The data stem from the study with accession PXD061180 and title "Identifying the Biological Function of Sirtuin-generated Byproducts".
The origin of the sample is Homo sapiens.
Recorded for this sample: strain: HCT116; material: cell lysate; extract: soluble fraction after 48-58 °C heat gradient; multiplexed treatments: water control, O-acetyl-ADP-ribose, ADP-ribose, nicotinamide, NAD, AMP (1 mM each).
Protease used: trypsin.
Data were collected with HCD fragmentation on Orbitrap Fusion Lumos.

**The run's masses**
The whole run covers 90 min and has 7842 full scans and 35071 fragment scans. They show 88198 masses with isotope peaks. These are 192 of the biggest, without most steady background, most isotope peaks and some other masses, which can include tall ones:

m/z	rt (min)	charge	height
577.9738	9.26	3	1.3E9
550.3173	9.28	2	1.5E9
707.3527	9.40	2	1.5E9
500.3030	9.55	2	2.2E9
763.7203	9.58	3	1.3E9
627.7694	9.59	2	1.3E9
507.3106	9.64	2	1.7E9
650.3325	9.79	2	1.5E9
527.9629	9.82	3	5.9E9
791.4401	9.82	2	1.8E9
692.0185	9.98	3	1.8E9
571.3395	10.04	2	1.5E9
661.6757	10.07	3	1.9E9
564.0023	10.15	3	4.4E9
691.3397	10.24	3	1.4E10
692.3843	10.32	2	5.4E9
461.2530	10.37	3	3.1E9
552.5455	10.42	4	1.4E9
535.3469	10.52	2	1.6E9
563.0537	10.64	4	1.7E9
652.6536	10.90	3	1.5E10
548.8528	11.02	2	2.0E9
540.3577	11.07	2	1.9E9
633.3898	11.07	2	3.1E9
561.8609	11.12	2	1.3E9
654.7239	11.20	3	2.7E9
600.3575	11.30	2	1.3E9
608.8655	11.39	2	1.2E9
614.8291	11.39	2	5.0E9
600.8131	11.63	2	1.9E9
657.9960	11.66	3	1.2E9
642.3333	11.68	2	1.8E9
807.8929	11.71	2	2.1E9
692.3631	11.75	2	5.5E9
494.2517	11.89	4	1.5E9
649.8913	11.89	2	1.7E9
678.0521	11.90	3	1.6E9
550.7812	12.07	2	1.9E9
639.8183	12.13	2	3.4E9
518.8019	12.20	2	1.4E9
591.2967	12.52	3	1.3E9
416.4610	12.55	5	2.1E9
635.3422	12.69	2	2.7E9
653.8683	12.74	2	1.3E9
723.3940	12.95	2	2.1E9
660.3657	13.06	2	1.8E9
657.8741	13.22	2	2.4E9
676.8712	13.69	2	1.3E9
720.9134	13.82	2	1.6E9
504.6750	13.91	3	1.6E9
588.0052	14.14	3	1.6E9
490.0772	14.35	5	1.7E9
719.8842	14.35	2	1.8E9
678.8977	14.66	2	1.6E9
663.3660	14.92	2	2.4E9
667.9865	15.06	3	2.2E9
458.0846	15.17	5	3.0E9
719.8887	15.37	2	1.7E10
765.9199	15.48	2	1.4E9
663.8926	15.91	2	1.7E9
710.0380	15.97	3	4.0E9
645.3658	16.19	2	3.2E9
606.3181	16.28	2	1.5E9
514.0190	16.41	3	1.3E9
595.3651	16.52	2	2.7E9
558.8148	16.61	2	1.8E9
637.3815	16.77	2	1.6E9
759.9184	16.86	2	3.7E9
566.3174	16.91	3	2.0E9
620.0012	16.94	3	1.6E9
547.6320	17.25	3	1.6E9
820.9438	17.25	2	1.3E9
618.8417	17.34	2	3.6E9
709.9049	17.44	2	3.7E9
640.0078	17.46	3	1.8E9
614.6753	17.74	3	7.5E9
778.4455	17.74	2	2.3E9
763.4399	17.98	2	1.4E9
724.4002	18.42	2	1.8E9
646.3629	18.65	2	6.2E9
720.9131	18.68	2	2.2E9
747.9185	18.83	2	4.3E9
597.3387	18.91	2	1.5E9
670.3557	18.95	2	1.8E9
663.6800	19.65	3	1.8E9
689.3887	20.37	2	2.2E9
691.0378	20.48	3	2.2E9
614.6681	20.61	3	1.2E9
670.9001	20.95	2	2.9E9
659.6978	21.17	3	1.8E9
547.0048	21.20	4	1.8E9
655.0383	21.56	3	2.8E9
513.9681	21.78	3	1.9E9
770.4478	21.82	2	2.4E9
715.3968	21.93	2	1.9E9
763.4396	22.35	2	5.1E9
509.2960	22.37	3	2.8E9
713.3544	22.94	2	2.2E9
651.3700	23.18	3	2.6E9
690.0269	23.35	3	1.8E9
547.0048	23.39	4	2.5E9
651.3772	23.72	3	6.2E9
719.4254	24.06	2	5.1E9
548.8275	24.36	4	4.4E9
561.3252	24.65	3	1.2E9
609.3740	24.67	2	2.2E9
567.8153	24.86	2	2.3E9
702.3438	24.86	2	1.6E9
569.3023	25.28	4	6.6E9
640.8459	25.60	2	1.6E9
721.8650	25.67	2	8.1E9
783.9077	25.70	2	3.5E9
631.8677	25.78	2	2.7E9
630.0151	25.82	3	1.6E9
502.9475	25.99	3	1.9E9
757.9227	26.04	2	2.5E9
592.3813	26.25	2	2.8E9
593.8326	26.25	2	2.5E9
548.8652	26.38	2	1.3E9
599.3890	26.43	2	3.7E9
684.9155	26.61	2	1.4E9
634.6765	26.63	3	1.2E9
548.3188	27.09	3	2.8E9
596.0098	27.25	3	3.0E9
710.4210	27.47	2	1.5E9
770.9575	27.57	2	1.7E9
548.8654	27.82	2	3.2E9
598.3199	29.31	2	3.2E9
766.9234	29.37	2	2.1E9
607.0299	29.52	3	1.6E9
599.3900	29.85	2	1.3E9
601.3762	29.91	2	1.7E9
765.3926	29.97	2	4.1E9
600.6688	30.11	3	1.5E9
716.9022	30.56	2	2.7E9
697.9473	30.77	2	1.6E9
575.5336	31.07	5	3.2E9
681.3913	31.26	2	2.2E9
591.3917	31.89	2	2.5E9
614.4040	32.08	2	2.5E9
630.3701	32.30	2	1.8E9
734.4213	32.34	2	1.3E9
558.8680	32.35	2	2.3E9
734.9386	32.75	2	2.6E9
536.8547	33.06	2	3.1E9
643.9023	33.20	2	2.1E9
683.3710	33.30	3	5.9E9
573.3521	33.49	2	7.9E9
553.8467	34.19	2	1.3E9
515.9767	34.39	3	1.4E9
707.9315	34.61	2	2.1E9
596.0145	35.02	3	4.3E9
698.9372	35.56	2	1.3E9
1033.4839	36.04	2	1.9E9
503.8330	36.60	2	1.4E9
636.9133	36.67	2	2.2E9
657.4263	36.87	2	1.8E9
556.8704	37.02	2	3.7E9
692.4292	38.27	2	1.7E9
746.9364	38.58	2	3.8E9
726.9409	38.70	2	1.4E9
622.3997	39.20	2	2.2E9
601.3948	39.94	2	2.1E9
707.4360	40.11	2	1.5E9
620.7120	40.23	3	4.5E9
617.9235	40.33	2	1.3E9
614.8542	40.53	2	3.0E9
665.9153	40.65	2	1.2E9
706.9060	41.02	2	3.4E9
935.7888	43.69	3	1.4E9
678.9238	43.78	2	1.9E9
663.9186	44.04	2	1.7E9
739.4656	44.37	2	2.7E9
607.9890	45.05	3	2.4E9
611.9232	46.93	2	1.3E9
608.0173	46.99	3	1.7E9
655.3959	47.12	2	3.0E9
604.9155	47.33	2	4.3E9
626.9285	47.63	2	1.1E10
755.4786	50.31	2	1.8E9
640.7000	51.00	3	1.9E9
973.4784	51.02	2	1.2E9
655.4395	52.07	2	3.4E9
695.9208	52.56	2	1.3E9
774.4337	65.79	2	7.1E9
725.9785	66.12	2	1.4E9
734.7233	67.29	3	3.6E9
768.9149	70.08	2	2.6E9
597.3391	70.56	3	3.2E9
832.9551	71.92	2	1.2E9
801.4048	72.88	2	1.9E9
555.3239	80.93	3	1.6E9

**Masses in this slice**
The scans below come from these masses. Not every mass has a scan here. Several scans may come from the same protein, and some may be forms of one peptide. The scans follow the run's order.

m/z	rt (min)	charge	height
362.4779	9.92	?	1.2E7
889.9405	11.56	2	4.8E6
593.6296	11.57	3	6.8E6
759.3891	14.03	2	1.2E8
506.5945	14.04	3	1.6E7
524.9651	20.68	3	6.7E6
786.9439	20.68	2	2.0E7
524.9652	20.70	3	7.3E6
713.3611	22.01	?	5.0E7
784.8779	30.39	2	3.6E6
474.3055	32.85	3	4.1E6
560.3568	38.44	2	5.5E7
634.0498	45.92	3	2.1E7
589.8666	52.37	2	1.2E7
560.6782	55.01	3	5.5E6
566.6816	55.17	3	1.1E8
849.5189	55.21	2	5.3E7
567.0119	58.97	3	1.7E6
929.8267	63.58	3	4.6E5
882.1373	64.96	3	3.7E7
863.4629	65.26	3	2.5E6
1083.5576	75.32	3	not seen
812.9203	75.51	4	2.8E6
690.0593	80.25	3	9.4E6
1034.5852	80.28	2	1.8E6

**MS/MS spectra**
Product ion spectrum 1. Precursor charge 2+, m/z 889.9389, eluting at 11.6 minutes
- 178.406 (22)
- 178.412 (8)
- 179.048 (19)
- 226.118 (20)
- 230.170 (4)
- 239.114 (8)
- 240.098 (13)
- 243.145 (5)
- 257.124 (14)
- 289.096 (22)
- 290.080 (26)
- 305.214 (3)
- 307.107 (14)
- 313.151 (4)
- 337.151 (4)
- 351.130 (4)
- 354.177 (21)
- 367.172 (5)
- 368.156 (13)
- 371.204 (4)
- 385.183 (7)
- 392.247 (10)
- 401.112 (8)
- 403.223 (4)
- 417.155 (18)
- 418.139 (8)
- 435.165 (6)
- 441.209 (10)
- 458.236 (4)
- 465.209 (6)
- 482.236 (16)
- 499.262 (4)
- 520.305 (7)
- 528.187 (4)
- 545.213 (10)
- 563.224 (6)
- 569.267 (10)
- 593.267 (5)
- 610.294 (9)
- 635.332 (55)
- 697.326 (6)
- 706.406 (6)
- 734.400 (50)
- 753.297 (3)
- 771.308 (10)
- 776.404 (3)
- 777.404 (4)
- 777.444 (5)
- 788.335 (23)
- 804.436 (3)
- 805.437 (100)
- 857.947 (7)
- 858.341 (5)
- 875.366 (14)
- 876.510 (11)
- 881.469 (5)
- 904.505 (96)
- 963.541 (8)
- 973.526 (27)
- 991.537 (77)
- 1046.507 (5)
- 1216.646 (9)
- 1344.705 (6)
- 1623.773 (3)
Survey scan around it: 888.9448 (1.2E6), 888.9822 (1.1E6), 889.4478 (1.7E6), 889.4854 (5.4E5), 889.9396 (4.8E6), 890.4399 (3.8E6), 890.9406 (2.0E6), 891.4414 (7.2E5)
Interpreted peaks:
y1+: 179.048
int(PQ): 226.118
int(QQ): 257.124
y2-H2O+: 289.096
y2-NH3+: 290.080
intact tag: 305.214
y2+: 307.107
int(SPQ): 313.151
int(PQQ): 354.177
int(QQQ): 385.183
b1+: 392.247
y3-H2O+: 417.155
y3-NH3+: 418.139
y3+: 435.165
int(SPQQ): 441.209
int(PQQQ): 482.236
b2+: 520.305
y4-H2O+: 545.213
y4+: 563.224
int(PQQQQ): 610.294
b3+: 635.332
a4+: 706.406
b4+: 734.400
y6-NH3+: 771.308
a5+: 777.444
y6+: 788.335
b5+: 805.437
y7-NH3+: 858.341
y7+: 875.366
a6+: 876.510
b6+: 904.505
a7+: 963.541
b7-H2O+: 973.526
b7+: 991.537
b9+: 1216.646
b10+: 1344.705
Best candidate: (tmtpro)-SQDVAVSPQQQQC(cam) (very strong)
Protein: Enhancer of mRNA-decapping protein 3 (EDC3, Q96F86)

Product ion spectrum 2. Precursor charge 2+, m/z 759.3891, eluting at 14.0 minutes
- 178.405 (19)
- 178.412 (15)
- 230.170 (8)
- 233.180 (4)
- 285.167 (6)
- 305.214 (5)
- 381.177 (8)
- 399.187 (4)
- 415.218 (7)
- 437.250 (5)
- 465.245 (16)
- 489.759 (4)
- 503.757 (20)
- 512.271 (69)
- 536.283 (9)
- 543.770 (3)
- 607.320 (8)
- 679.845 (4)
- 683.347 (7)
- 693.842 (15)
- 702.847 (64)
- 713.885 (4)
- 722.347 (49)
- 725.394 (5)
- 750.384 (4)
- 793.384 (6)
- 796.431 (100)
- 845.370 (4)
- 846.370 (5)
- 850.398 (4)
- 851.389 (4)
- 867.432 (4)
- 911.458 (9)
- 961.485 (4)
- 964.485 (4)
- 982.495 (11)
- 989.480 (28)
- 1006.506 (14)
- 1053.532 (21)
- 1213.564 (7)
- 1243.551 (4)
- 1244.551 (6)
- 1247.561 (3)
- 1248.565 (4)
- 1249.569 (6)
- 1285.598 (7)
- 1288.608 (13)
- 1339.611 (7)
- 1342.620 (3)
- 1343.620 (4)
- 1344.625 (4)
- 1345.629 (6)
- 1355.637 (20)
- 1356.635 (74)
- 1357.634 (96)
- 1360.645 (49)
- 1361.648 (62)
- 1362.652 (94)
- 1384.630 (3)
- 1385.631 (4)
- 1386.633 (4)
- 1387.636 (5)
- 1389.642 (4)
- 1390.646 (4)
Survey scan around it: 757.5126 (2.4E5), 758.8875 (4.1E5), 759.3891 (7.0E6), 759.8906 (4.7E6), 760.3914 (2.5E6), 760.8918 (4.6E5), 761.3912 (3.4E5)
Interpreted peaks:
int(AGR): 285.167
intact tag: 305.214
int(PPGE): 381.177
y4+: 415.218
a1+: 437.250
b1+: 465.245
b7++: 503.757
y5+: 512.271
b2+: 536.283
b8-NH3++: 543.770
b3+: 607.320
b11++: 693.842
b4+: 722.347
y7+: 725.394
precursor-H2O++: 750.384
b5+: 793.384
y8+: 796.431
b6+: 850.398
y9+: 911.458
y10-H2O+: 964.485
y10+: 982.495
b7-NH3+: 989.480
b7+: 1006.506
y11+: 1053.532
Best candidate: (tmtpro)-C(cam)AADAGRPPGEL (very strong)
Protein: Inactive C-alpha-formylglycine-generating enzyme 2 (SUMF2, Q8NBJ7)

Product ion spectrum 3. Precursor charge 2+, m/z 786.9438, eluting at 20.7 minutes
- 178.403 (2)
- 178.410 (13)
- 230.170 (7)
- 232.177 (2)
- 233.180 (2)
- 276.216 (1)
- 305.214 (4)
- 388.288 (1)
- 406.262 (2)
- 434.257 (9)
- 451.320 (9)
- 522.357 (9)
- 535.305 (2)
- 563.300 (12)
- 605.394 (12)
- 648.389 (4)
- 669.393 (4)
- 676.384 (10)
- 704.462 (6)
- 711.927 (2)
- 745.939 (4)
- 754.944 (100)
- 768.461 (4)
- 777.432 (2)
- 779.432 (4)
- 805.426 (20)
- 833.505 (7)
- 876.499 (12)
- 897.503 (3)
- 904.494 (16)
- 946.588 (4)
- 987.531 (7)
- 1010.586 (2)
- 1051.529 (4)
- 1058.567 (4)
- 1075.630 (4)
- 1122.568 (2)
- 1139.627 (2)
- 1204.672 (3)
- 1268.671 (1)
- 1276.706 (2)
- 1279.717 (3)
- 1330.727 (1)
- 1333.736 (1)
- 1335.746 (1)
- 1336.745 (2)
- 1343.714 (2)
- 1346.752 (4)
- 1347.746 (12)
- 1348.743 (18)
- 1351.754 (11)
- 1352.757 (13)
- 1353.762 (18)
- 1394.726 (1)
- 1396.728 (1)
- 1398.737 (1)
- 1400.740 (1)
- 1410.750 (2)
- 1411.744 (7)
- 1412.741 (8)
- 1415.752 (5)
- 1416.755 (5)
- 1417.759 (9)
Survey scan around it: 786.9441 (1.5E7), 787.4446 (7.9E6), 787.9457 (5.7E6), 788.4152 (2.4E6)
Interpreted peaks:
intact tag: 305.214
a1+: 406.262
b1+: 434.257
y1+: 451.320
y2+: 522.357
a2+: 535.305
b2+: 563.300
y3-CH4SO+: 605.394
a3+: 648.389
y3+: 669.393
b3+: 676.384
y4-CH4SO+: 704.462
precursor-CH4SO++: 754.944
y4+: 768.461
a4+: 777.432
b4+: 805.426
y5-CH4SO+: 833.505
a5+: 876.499
y5+: 897.503
b5+: 904.494
y6-CH4SO+: 946.588
b6-CH4SO+: 987.531
y6+: 1010.586
b6+: 1051.529
b7-CH4SO+: 1058.567
y7-CH4SO+: 1075.630
b7+: 1122.568
y7+: 1139.627
Best candidate: (tmtpro)-EEIEVM(ox)AK(tmtpro) (very strong)
Protein: CAAX prenyl protease 1 homolog (ZMPSTE24, O75844)

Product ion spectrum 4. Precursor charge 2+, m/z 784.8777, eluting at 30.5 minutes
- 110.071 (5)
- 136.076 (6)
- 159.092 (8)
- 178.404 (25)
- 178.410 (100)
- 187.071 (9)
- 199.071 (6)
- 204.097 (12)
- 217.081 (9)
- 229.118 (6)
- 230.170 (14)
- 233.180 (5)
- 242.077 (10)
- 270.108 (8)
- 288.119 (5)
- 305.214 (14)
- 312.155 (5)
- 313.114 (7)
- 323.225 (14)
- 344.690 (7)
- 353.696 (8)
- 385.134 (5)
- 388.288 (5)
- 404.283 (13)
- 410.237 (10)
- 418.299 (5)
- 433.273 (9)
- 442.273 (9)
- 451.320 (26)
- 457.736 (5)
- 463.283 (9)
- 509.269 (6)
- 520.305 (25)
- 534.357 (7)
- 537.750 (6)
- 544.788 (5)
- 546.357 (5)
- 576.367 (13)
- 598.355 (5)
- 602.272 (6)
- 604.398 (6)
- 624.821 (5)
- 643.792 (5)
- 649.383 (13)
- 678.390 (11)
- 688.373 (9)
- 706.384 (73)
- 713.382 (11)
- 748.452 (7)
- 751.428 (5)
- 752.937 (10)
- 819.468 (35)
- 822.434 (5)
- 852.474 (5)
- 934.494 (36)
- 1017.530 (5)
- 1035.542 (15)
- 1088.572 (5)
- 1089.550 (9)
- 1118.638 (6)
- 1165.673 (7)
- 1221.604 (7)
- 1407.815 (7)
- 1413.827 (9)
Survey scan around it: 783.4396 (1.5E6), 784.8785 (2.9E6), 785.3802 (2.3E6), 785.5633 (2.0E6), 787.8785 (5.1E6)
Interpreted peaks:
immonium W: 159.092
y2-NH3+: 187.071
y2+: 204.097
int(DTA-H2O): 270.108
int(DTA): 288.119
intact tag: 305.214
b2+: 433.273
b3+: 520.305
a4+: 678.390
b4-H2O+: 688.373
b4+: 706.384
b5+: 819.468
b6+: 934.494
b7-H2O+: 1017.530
b7+: 1035.542
b8-H2O+: 1088.572
b9+: 1221.604
Best candidate: (tmtpro)-GASWIDTADGSAN (very strong)
Protein: Inactive C-alpha-formylglycine-generating enzyme 2 (SUMF2, Q8NBJ7)

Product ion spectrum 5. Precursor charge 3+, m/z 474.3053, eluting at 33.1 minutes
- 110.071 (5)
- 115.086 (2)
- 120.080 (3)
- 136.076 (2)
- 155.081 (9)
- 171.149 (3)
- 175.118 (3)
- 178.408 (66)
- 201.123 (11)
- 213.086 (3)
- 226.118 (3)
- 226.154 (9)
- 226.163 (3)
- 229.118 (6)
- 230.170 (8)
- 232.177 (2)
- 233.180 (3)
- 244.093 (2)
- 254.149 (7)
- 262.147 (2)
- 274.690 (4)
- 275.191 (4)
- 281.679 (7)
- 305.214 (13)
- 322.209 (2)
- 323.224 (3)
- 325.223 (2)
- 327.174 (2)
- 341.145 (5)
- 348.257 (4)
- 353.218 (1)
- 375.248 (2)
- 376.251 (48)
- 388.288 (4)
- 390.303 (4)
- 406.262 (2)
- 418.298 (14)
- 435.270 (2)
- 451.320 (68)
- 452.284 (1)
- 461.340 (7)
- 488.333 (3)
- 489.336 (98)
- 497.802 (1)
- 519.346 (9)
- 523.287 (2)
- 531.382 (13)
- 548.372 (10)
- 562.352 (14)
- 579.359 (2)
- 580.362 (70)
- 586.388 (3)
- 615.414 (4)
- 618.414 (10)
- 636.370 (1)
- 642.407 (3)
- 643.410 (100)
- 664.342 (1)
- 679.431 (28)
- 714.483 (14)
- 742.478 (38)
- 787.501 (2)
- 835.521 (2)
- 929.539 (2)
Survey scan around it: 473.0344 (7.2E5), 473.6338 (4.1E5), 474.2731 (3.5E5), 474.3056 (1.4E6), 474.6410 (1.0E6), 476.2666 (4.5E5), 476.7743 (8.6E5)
Interpreted peaks:
int(PG): 155.081
int(VE-CO): 201.123
y1++: 226.163
int(VE): 229.118
int(PGV): 254.149
y2-H2O++: 281.679
intact tag: 305.214
a1+: 348.257
int(PGVV): 353.218
b1+: 376.251
y1+: 451.320
a2+: 461.340
b2+: 489.336
y2-H2O+: 562.352
y2+: 580.362
b3+: 586.388
a4+: 615.414
b4+: 643.410
y3+: 679.431
a5+: 714.483
b5+: 742.478
y5+: 835.521
Best candidate: (tmtpro)-AIPGVVEK(tmtpro) (very strong)
Protein: Exosome RNA helicase MTR4 (MTREX, P42285)

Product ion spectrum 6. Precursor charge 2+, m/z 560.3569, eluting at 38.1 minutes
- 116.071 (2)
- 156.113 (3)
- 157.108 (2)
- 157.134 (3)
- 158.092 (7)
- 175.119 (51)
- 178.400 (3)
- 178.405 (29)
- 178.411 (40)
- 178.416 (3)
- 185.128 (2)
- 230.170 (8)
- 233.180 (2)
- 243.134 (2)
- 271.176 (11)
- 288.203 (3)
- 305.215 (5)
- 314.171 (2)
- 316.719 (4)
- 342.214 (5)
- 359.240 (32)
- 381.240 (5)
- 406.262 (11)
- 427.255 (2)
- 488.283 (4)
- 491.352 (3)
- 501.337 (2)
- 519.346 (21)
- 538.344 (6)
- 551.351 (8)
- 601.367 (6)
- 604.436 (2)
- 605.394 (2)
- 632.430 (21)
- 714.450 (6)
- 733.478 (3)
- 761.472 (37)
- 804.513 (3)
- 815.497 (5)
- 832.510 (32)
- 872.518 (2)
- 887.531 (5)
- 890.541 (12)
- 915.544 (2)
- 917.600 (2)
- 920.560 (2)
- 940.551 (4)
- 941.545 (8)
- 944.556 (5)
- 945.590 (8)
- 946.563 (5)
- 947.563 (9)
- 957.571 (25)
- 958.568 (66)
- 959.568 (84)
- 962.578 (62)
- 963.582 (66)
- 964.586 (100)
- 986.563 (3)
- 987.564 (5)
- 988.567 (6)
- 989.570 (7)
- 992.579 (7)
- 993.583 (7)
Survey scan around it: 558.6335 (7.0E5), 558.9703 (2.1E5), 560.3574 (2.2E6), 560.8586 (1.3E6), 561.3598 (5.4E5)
Interpreted peaks:
y1-H2O+: 157.108
y1-NH3+: 158.092
y1+: 175.119
y2-NH3+: 271.176
y2+: 288.203
intact tag: 305.215
int(LEA): 314.171
y3-NH3+: 342.214
y3+: 359.240
b1+: 406.262
int(LLEA): 427.255
y4+: 488.283
a2+: 491.352
b2-H2O+: 501.337
b2+: 519.346
precursor-H2O++: 551.351
y5+: 601.367
a3+: 604.436
b3+: 632.430
y6+: 714.450
a4+: 733.478
b4+: 761.472
a5+: 804.513
b5+: 832.510
a6+: 917.600
b6+: 945.590
Best candidate: (tmtpro)-TLLEALR (weak); (tmtpro)-TLLELAR (very weak); (tmtpro)-TILELAR (very weak)

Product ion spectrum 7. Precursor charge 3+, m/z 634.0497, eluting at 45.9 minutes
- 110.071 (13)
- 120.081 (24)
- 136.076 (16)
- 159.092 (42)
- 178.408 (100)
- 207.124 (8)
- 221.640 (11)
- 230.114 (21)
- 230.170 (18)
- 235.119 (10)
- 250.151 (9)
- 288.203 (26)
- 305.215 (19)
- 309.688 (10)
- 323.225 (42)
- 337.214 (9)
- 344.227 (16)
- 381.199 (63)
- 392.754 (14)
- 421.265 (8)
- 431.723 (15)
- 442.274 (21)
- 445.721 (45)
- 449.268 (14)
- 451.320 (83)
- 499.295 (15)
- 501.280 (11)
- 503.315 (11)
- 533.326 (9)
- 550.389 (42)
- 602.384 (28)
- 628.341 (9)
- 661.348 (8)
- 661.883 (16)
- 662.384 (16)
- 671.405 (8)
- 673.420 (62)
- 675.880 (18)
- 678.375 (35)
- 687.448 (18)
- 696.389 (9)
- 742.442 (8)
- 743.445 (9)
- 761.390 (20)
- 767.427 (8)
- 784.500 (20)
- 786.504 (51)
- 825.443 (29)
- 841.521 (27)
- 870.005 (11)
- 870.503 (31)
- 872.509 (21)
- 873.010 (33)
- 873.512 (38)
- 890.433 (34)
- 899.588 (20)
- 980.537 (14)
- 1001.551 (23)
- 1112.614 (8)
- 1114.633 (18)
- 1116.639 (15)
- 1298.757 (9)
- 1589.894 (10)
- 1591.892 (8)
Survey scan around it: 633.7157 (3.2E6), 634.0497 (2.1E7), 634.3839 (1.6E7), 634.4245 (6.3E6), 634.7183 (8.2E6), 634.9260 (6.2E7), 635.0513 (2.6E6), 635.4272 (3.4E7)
Interpreted peaks:
immonium H: 110.071
intact tag: 305.215
y3++: 344.227
y4++: 392.754
y5++: 421.265
y1+: 451.320
y6++: 501.280
b2+: 503.315
y2+: 550.389
b3+: 602.384
b4+: 673.420
b10++: 675.880
y3+: 687.448
y4+: 784.500
b5+: 786.504
y5+: 841.521
b6+: 899.588
y6+: 1001.551
y7+: 1114.633
b8+: 1116.639
y9+: 1298.757
Best candidate: (tmtpro)-PTVALLC(cam)GPHVK(tmtpro) (very strong)
Protein: Enhancer of mRNA-decapping protein 3 (EDC3, Q96F86)

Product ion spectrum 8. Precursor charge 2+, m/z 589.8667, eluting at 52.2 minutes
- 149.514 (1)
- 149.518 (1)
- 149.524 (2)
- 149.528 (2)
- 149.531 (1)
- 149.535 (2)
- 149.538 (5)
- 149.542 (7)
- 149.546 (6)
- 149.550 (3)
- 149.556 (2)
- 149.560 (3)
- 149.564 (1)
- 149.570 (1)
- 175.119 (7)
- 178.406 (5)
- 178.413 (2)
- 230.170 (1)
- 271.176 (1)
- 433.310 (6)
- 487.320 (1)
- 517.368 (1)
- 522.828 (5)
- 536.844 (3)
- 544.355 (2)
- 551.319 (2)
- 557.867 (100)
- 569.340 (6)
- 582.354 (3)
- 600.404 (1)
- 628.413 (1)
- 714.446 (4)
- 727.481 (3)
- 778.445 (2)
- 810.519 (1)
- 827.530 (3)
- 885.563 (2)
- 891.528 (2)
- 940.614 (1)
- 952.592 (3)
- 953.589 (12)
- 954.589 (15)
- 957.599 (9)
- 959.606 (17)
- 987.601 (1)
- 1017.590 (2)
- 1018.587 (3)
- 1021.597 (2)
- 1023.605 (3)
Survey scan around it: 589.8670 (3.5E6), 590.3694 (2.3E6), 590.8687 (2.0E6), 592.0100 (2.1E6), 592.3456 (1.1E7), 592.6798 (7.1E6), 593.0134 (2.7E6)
Interpreted peaks:
y1+: 175.119
y2-NH3+: 271.176
b2-CH4SO+: 487.320
b2+: 551.319
precursor-CH4SO++: 557.867
b3-CH4SO+: 600.404
y5+: 628.413
b4-CH4SO+: 714.446
y6+: 727.481
b4+: 778.445
b5-CH4SO+: 827.530
b5+: 891.528
b6-CH4SO+: 940.614
Best candidate: (tmtpro)-M(ox)VLNLLR (strong)
Protein: Exosome RNA helicase MTR4 (MTREX, P42285)

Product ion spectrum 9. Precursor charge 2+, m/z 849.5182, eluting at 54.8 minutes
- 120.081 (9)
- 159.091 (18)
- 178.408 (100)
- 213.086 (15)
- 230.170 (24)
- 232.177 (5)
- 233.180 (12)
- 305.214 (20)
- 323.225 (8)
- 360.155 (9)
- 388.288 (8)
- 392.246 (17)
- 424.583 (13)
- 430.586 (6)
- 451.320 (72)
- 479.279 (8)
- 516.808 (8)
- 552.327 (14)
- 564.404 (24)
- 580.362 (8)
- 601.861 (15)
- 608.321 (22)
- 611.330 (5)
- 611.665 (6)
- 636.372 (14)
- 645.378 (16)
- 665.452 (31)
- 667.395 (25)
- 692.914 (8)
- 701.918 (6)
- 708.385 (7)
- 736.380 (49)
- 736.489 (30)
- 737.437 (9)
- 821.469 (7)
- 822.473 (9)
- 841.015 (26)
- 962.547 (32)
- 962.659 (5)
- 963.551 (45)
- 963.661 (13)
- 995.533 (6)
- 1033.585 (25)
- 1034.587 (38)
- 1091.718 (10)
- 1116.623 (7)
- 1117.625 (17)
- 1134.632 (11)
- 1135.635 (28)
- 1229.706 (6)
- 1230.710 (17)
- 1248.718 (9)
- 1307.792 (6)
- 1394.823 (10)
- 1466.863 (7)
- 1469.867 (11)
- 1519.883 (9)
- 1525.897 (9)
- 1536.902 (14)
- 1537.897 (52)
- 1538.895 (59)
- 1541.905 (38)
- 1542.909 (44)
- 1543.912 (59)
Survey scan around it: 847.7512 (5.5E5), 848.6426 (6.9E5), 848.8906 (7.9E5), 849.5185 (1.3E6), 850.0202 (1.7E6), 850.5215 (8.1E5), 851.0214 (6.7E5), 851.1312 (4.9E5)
Interpreted peaks:
intact tag: 305.214
b1+: 392.246
y1+: 451.320
b2+: 479.279
y2+: 564.404
b3+: 608.321
y3+: 665.452
a4+: 708.385
b4+: 736.380
y4+: 736.489
b6+: 962.547
y6+: 962.659
b7+: 1033.585
b8-H2O+: 1116.623
b8+: 1134.632
b9-H2O+: 1229.706
Best candidate: (tmtpro)-SSEQILATLK(tmtpro) (very strong)
Protein: Pre-mRNA-processing factor 19 (PRPF19, Q9UMS4)

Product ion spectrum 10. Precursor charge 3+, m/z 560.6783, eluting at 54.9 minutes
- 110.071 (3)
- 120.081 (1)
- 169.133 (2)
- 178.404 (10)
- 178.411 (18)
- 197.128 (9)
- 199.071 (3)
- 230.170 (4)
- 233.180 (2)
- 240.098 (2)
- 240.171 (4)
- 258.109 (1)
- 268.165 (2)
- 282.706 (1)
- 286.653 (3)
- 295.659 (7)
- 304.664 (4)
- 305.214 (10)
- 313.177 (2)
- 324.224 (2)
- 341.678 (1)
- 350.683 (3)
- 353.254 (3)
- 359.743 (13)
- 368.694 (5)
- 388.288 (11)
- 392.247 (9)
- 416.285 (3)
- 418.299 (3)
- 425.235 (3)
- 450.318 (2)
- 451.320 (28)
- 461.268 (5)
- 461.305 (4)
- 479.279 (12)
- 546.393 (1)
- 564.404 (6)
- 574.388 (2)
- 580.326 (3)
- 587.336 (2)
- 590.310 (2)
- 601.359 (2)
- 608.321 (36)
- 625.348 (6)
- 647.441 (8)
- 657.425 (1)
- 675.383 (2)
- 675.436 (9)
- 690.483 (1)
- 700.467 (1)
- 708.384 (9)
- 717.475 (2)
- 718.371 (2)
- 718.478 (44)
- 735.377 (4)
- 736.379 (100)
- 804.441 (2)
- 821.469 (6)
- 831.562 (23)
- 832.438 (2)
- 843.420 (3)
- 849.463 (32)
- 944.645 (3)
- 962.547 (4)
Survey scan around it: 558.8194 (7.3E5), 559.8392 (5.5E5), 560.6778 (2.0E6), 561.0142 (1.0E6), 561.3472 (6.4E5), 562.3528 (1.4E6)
Against scan 9, this peptide measures about 18.01 Da lighter. Recurring here: that scan's b1+, b2+, b3+, b4+, b6+, y1+ and y2+. Shifted by that mass: scan 9's y3+ to 647.441, y4+ to 718.478, y6+ to 944.645.
Interpreted peaks:
int(T(-h2o)L-CO): 169.133
int(T(-h2o)L): 197.128
int(EQ-H2O): 240.098
int(EQ): 258.109
int(LAT(-h2o)): 268.165
y2++: 282.706
intact tag: 305.214
y3++: 324.224
y4++: 359.743
b1+: 392.247
y5++: 416.285
y1+: 451.320
b2-H2O+: 461.268
b2+: 479.279
y2-H2O+: 546.393
y2+: 564.404
a3+: 580.326
b3-H2O+: 590.310
b3+: 608.321
y3+: 647.441
y4-H2O+: 700.467
a4+: 708.384
b4-H2O+: 718.371
y4+: 718.478
b4+: 736.379
a5+: 821.469
y5+: 831.562
b5-NH3+: 832.438
b5+: 849.463
y6+: 944.645
b6+: 962.547
Best candidate: (tmtpro)-SSEQILAT(-h2o)LK(tmtpro) (strong)
Protein: Pre-mRNA-processing factor 19 (PRPF19, Q9UMS4)

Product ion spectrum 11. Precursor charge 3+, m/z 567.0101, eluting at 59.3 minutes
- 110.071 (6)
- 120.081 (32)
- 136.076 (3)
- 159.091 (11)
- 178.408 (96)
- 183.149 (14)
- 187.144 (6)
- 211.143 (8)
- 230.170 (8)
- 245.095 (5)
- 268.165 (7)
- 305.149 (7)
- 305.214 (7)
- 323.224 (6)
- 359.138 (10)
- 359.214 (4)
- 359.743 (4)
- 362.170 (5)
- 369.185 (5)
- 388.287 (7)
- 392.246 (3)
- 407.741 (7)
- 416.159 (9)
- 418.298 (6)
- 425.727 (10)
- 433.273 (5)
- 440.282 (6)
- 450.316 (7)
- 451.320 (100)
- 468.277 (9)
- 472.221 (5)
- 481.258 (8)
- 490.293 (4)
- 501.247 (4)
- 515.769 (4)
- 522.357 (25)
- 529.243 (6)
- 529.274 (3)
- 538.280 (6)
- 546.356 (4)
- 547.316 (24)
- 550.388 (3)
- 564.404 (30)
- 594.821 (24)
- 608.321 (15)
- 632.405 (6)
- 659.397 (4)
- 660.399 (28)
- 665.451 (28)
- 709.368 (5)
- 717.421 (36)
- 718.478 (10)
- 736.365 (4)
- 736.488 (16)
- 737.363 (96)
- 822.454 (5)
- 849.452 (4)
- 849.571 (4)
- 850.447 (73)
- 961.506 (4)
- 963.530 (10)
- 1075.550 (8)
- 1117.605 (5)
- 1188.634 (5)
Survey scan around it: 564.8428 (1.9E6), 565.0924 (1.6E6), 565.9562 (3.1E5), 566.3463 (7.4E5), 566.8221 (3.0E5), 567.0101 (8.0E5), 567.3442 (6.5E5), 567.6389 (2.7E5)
Against scan 9, the neutral mass is about 0.99 Da heavier. The peaks in common include scan 9's b1+, b3+, y1+, y2+, y3+ and y4+. Shifted by that mass: that scan's b4+ to 737.363, b6+ to 963.530.
Interpreted peaks:
intact tag: 305.214
y4-H2O++: 359.743
b1+: 392.246
y1+: 451.320
y7++: 546.356
y2+: 564.404
b3+: 608.321
y3+: 665.451
a4+: 709.368
y4-H2O+: 718.478
y4+: 736.488
b4+: 737.363
a5+: 822.454
y5+: 849.571
b5+: 850.447
b6+: 963.530
b8-H2O+: 1117.605
Best candidate: (tmtpro)-SSEQ(deam)ILATLK(tmtpro) (very strong)
Protein: Pre-mRNA-processing factor 19 (PRPF19, Q9UMS4)

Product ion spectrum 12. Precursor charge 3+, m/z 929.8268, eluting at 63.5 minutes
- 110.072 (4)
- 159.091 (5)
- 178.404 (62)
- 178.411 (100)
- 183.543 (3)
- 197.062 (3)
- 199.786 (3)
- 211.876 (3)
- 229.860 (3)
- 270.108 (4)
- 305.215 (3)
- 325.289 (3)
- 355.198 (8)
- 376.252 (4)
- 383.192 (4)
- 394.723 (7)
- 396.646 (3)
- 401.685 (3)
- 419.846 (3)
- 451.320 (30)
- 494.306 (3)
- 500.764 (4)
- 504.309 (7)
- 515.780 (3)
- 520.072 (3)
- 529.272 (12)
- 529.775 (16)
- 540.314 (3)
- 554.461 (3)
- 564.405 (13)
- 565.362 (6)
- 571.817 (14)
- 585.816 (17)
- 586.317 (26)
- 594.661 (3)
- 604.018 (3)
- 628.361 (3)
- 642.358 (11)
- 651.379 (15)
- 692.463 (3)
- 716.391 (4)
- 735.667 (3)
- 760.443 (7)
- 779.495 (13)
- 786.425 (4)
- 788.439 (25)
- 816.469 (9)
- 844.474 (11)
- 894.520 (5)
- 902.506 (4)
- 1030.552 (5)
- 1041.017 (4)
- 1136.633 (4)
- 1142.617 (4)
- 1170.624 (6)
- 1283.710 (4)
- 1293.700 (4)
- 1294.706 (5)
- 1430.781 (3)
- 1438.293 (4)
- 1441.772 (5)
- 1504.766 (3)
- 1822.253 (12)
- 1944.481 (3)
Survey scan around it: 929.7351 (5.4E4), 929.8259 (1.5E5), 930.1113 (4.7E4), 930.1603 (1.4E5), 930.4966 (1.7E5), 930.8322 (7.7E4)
Interpreted peaks:
immonium H: 110.072
int(PDG): 270.108
intact tag: 305.215
b1+: 376.252
int(PDGL): 383.192
b4++: 394.723
y1+: 451.320
b6++: 500.764
b2+: 504.309
b7++: 529.272
y2+: 564.405
b8++: 585.816
b9++: 642.358
b3+: 651.379
y3+: 692.463
a4+: 760.443
y4+: 779.495
b4+: 788.439
y5+: 894.520
b8+: 1170.624
b9+: 1283.710
y10-CH4SO+: 1293.700
y10-CH4SO+ isotope: 1294.706
b10+: 1430.781
y11+: 1504.766
Best candidate: (tmtpro)-AQFHPDGLIFGTGTM(ox)DSQIK(tmtpro) (very strong)
Protein: Pre-mRNA-processing factor 19 (PRPF19, Q9UMS4)

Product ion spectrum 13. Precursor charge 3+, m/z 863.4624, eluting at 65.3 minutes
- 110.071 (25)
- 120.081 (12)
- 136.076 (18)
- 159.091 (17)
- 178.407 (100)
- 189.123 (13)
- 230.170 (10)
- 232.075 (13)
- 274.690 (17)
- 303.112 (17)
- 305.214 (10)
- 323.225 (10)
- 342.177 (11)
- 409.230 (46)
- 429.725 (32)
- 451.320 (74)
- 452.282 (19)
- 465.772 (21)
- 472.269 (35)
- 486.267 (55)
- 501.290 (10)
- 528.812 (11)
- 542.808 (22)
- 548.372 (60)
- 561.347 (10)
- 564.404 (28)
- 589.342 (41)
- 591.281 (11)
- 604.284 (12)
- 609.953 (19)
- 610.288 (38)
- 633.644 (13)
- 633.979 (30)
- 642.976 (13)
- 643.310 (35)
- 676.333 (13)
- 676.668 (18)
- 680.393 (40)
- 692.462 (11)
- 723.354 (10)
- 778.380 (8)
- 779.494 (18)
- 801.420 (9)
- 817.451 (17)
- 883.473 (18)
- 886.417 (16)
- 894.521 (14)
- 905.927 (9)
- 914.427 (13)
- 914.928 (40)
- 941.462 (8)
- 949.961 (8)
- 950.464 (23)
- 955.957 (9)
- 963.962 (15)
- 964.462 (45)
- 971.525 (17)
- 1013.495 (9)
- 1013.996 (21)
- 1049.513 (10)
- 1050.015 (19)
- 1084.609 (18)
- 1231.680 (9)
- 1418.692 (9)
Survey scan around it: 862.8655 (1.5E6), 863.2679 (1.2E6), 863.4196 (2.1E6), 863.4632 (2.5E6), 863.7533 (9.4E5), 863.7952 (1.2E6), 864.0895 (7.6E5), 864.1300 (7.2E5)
Relative to scan 12, the neutral mass is about 199.09 Da lighter. The peaks in common include scan 12's y1+, y2+, y3+, y4+ and y5+. Moved by the same mass, divided by the ion's charge: that scan's b3+ to 452.282 (b1+ here), b4+ to 589.342 (b2+ here), b7++ to 429.725 (b5++ here), b8+ to 971.525 (b6+ here), b8++ to 486.267 (b6++ here).
Interpreted peaks:
immonium H: 110.071
immonium F: 120.081
intact tag: 305.214
b5++: 429.725
y1+: 451.320
b1+: 452.282
b6++: 486.267
b7++: 542.808
a2+: 561.347
y2+: 564.404
b2+: 589.342
y3+: 692.462
y4+: 779.494
b4+: 801.420
y5+: 894.521
b6+: 971.525
b7+: 1084.609
b8+: 1231.680
Best candidate: (tmtpro)-FHPDGLIFGTGTM(ox)DSQIK(tmtpro) (very strong)
Protein: Pre-mRNA-processing factor 19 (PRPF19, Q9UMS4)

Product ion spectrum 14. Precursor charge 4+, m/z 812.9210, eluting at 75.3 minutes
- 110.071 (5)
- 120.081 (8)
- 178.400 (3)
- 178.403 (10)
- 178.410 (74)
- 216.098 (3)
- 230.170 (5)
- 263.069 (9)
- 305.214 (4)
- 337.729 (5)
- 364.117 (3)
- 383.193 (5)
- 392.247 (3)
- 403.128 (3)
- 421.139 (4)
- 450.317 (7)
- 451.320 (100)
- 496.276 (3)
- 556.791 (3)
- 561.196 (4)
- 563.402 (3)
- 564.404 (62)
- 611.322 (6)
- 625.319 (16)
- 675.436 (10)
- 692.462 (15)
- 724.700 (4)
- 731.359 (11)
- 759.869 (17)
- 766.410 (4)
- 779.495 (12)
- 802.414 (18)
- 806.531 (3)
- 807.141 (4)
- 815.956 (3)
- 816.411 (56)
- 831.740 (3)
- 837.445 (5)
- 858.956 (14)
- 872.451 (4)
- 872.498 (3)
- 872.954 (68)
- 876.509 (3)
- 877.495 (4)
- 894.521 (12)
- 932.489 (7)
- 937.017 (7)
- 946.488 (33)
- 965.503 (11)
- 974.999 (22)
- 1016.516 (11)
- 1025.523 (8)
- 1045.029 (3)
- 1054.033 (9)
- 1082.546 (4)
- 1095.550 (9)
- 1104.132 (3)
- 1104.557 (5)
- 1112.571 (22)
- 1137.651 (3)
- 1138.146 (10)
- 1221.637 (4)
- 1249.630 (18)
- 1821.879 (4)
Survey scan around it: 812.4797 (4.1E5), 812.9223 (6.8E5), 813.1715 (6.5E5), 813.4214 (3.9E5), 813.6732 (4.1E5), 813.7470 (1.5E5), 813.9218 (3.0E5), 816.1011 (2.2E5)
Compared with scan 12, the neutral mass is about 461.20 Da heavier. Recurring here: scan 12's y1+, y2+, y3+, y4+ and y5+. Shifted by that mass, divided by the ion's charge: scan 12's b1+ to 837.445 (b5+ here), b2+ to 965.503 (b6+ here), b3+ to 1112.571 (b7+ here), b4+ to 1249.630 (b8+ here), b4++ to 625.319 (b8++ here).
Interpreted peaks:
immonium H: 110.071
immonium F: 120.081
int(SQ): 216.098
int(M(ox)D): 263.069
intact tag: 305.214
int(TM(ox)D): 364.117
int(PDGL): 383.193
b1+: 392.247
int(GTM(ox)D): 421.139
y1+: 451.320
int(PDGLI): 496.276
y2+: 564.404
b8++: 625.319
y3-NH3+: 675.436
y3+: 692.462
b10++: 731.359
b11++: 759.869
b4+: 766.410
y4+: 779.495
b12++: 816.411
b5+: 837.445
b13++: 872.954
y5-H2O+: 876.509
y5-NH3+: 877.495
y5+: 894.521
b14++: 946.488
b6+: 965.503
b15++: 974.999
b16-H2O++: 1016.516
b16++: 1025.523
b17-H2O++: 1045.029
b17++: 1054.033
b7-NH3+: 1095.550
b18++: 1104.557
b7+: 1112.571
a8+: 1221.637
b8+: 1249.630
Best candidate: (tmtpro)-SLTC(cam)AQFHPDGLIFGTGTM(ox)DSQIK(tmtpro) (very strong)
Protein: Pre-mRNA-processing factor 19 (PRPF19, Q9UMS4)

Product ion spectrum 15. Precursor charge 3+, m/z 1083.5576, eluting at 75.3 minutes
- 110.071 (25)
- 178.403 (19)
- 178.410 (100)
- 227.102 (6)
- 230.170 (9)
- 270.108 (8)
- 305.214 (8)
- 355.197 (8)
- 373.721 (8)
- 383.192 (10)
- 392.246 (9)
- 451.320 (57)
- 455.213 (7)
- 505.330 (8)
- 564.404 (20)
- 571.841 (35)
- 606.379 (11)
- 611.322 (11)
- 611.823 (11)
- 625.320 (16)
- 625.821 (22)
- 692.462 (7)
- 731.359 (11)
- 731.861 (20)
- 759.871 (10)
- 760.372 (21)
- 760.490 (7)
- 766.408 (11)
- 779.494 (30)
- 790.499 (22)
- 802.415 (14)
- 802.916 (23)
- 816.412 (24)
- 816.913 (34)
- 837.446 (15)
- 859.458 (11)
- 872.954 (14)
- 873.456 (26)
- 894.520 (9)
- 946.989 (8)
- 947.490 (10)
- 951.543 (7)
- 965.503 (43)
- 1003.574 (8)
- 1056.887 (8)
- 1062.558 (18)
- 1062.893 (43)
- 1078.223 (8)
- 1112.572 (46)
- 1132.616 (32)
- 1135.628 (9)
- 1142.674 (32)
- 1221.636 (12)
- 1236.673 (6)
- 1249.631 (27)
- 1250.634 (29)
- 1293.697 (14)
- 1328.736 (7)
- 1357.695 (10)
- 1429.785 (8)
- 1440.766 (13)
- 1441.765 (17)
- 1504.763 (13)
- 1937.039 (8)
The same neutral mass as scan 14, at another charge and at about the same time. Recurring here: that scan's b11++, b12++, b13++, y1+, y2+, y3+, y4+ and y5+.
Interpreted peaks:
immonium H: 110.071
int(PDG): 270.108
intact tag: 305.214
int(PDGL): 383.192
b1+: 392.246
y1+: 451.320
b2+: 505.330
y2+: 564.404
b3+: 606.379
b8++: 625.320
b8++ isotope: 625.821
y3+: 692.462
b10++: 731.359
b11++: 759.871
b4+: 766.408
y4+: 779.494
b12++: 816.412
b12++ isotope: 816.913
b5+: 837.446
b13++: 872.954
b13++ isotope: 873.456
y5+: 894.520
b6-H2O+: 947.490
b6+: 965.503
b7+: 1112.572
y8-CH4SO+: 1135.628
a8+: 1221.636
y9-CH4SO+: 1236.673
b8+: 1249.631
b8+ isotope: 1250.634
y10-CH4SO+: 1293.697
y10+: 1357.695
y11-CH4SO+: 1440.766
y11-CH4SO+ isotope: 1441.765
y11+: 1504.763
Best candidate: (tmtpro)-SLTC(cam)AQFHPDGLIFGTGTM(ox)DSQIK(tmtpro) (very strong)
Protein: Pre-mRNA-processing factor 19 (PRPF19, Q9UMS4)

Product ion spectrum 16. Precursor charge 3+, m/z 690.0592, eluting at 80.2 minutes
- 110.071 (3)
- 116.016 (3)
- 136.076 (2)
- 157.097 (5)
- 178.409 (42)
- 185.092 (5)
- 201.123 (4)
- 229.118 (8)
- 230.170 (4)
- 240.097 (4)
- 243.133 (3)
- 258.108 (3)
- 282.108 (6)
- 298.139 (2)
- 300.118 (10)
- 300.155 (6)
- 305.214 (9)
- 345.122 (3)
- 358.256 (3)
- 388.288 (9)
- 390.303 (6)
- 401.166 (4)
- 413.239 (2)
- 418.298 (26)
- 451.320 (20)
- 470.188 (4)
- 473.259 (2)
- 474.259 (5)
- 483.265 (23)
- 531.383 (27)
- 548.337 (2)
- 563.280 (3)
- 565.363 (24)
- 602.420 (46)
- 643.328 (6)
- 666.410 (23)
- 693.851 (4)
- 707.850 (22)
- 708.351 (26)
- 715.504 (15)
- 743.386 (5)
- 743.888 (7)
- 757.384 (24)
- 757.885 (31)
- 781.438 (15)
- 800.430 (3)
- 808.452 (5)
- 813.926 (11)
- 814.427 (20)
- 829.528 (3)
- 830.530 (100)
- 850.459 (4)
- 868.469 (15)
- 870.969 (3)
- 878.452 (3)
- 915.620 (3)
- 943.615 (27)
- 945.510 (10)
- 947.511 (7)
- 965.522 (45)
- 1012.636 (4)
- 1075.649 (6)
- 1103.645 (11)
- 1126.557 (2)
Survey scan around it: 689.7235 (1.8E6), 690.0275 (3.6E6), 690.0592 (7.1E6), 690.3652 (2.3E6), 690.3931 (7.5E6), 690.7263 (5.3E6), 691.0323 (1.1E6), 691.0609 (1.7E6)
Interpreted peaks:
int(PS-CO): 157.097
int(PS): 185.092
int(LD-CO): 201.123
int(LD): 229.118
int(PSD-H2O): 282.108
int(PSD): 300.118
int(ALD): 300.155
intact tag: 305.214
int(C(cam)PS): 345.122
a1+: 390.303
int(PSDT): 401.166
int(LALD): 413.239
b1+: 418.298
y1+: 451.320
y6-H2O++: 474.259
y6++: 483.265
b2+: 531.383
y2-NH3+: 548.337
y7++: 563.280
y2+: 565.363
b3+: 602.420
y3+: 666.410
b4+: 715.504
y4+: 781.438
b5+: 830.530
y5-H2O+: 850.459
y5+: 868.469
a6+: 915.620
b6+: 943.615
y6-H2O+: 947.511
y6+: 965.522
a7+: 1075.649
b7+: 1103.645
Best candidate: (tmtpro)-ILALDLC(cam)PSDTNK(tmtpro) (very strong)
Protein: Pre-mRNA-processing factor 19 (PRPF19, Q9UMS4)

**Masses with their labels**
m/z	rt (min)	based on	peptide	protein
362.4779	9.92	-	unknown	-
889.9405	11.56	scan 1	(tmtpro)-SQDVAVSPQQQQC(cam)	EDC3
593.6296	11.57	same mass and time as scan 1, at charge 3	(tmtpro)-SQDVAVSPQQQQC(cam)	EDC3
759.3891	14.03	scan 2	(tmtpro)-C(cam)AADAGRPPGEL	SUMF2
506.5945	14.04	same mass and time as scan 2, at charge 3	(tmtpro)-C(cam)AADAGRPPGEL	SUMF2
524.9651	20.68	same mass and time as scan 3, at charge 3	(tmtpro)-EEIEVM(ox)AK(tmtpro)	ZMPSTE24
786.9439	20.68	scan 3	(tmtpro)-EEIEVM(ox)AK(tmtpro)	ZMPSTE24
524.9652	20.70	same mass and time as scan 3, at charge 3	(tmtpro)-EEIEVM(ox)AK(tmtpro)	ZMPSTE24
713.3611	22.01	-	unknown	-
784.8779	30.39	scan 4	(tmtpro)-GASWIDTADGSAN	SUMF2
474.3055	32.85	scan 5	(tmtpro)-AIPGVVEK(tmtpro)	MTREX
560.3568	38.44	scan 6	(tmtpro)-TLLEALR (uncertain)	-
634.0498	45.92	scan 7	(tmtpro)-PTVALLC(cam)GPHVK(tmtpro)	EDC3
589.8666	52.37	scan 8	(tmtpro)-M(ox)VLNLLR	MTREX
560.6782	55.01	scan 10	(tmtpro)-SSEQILAT(-h2o)LK(tmtpro)	PRPF19
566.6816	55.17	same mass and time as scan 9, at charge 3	(tmtpro)-SSEQILATLK(tmtpro)	PRPF19
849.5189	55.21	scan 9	(tmtpro)-SSEQILATLK(tmtpro)	PRPF19
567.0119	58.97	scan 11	(tmtpro)-SSEQ(deam)ILATLK(tmtpro)	PRPF19
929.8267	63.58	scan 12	(tmtpro)-AQFHPDGLIFGTGTM(ox)DSQIK(tmtpro)	PRPF19
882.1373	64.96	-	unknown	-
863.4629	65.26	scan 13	(tmtpro)-FHPDGLIFGTGTM(ox)DSQIK(tmtpro)	PRPF19
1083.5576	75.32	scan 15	(tmtpro)-SLTC(cam)AQFHPDGLIFGTGTM(ox)DSQIK(tmtpro)	PRPF19
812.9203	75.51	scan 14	(tmtpro)-SLTC(cam)AQFHPDGLIFGTGTM(ox)DSQIK(tmtpro)	PRPF19
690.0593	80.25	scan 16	(tmtpro)-ILALDLC(cam)PSDTNK(tmtpro)	PRPF19
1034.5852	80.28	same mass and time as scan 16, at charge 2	(tmtpro)-ILALDLC(cam)PSDTNK(tmtpro)	PRPF19

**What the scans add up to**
- Scans 1 and 7: 2 peptides of Enhancer of mRNA-decapping protein 3 (EDC3, Q96F86). These scans cover residues 125-137 and 335-346 of its 508 residues.
- Scans 2 and 4: 2 peptides of Inactive C-alpha-formylglycine-generating enzyme 2 (SUMF2, Q8NBJ7). These scans cover residues 254-266 and 290-301 of its 301 residues.
- Scans 5 and 8: 2 peptides of Exosome RNA helicase MTR4 (MTREX, P42285). These scans cover residues 569-575 and 597-604 of its 1042 residues.
- Scans 9, 10, 11, 12, 13, 14, 15 and 16: 5 peptides of Pre-mRNA-processing factor 19 (PRPF19, Q9UMS4). These scans cover residues 224-236, 252-261 and 352-375 of its 504 residues.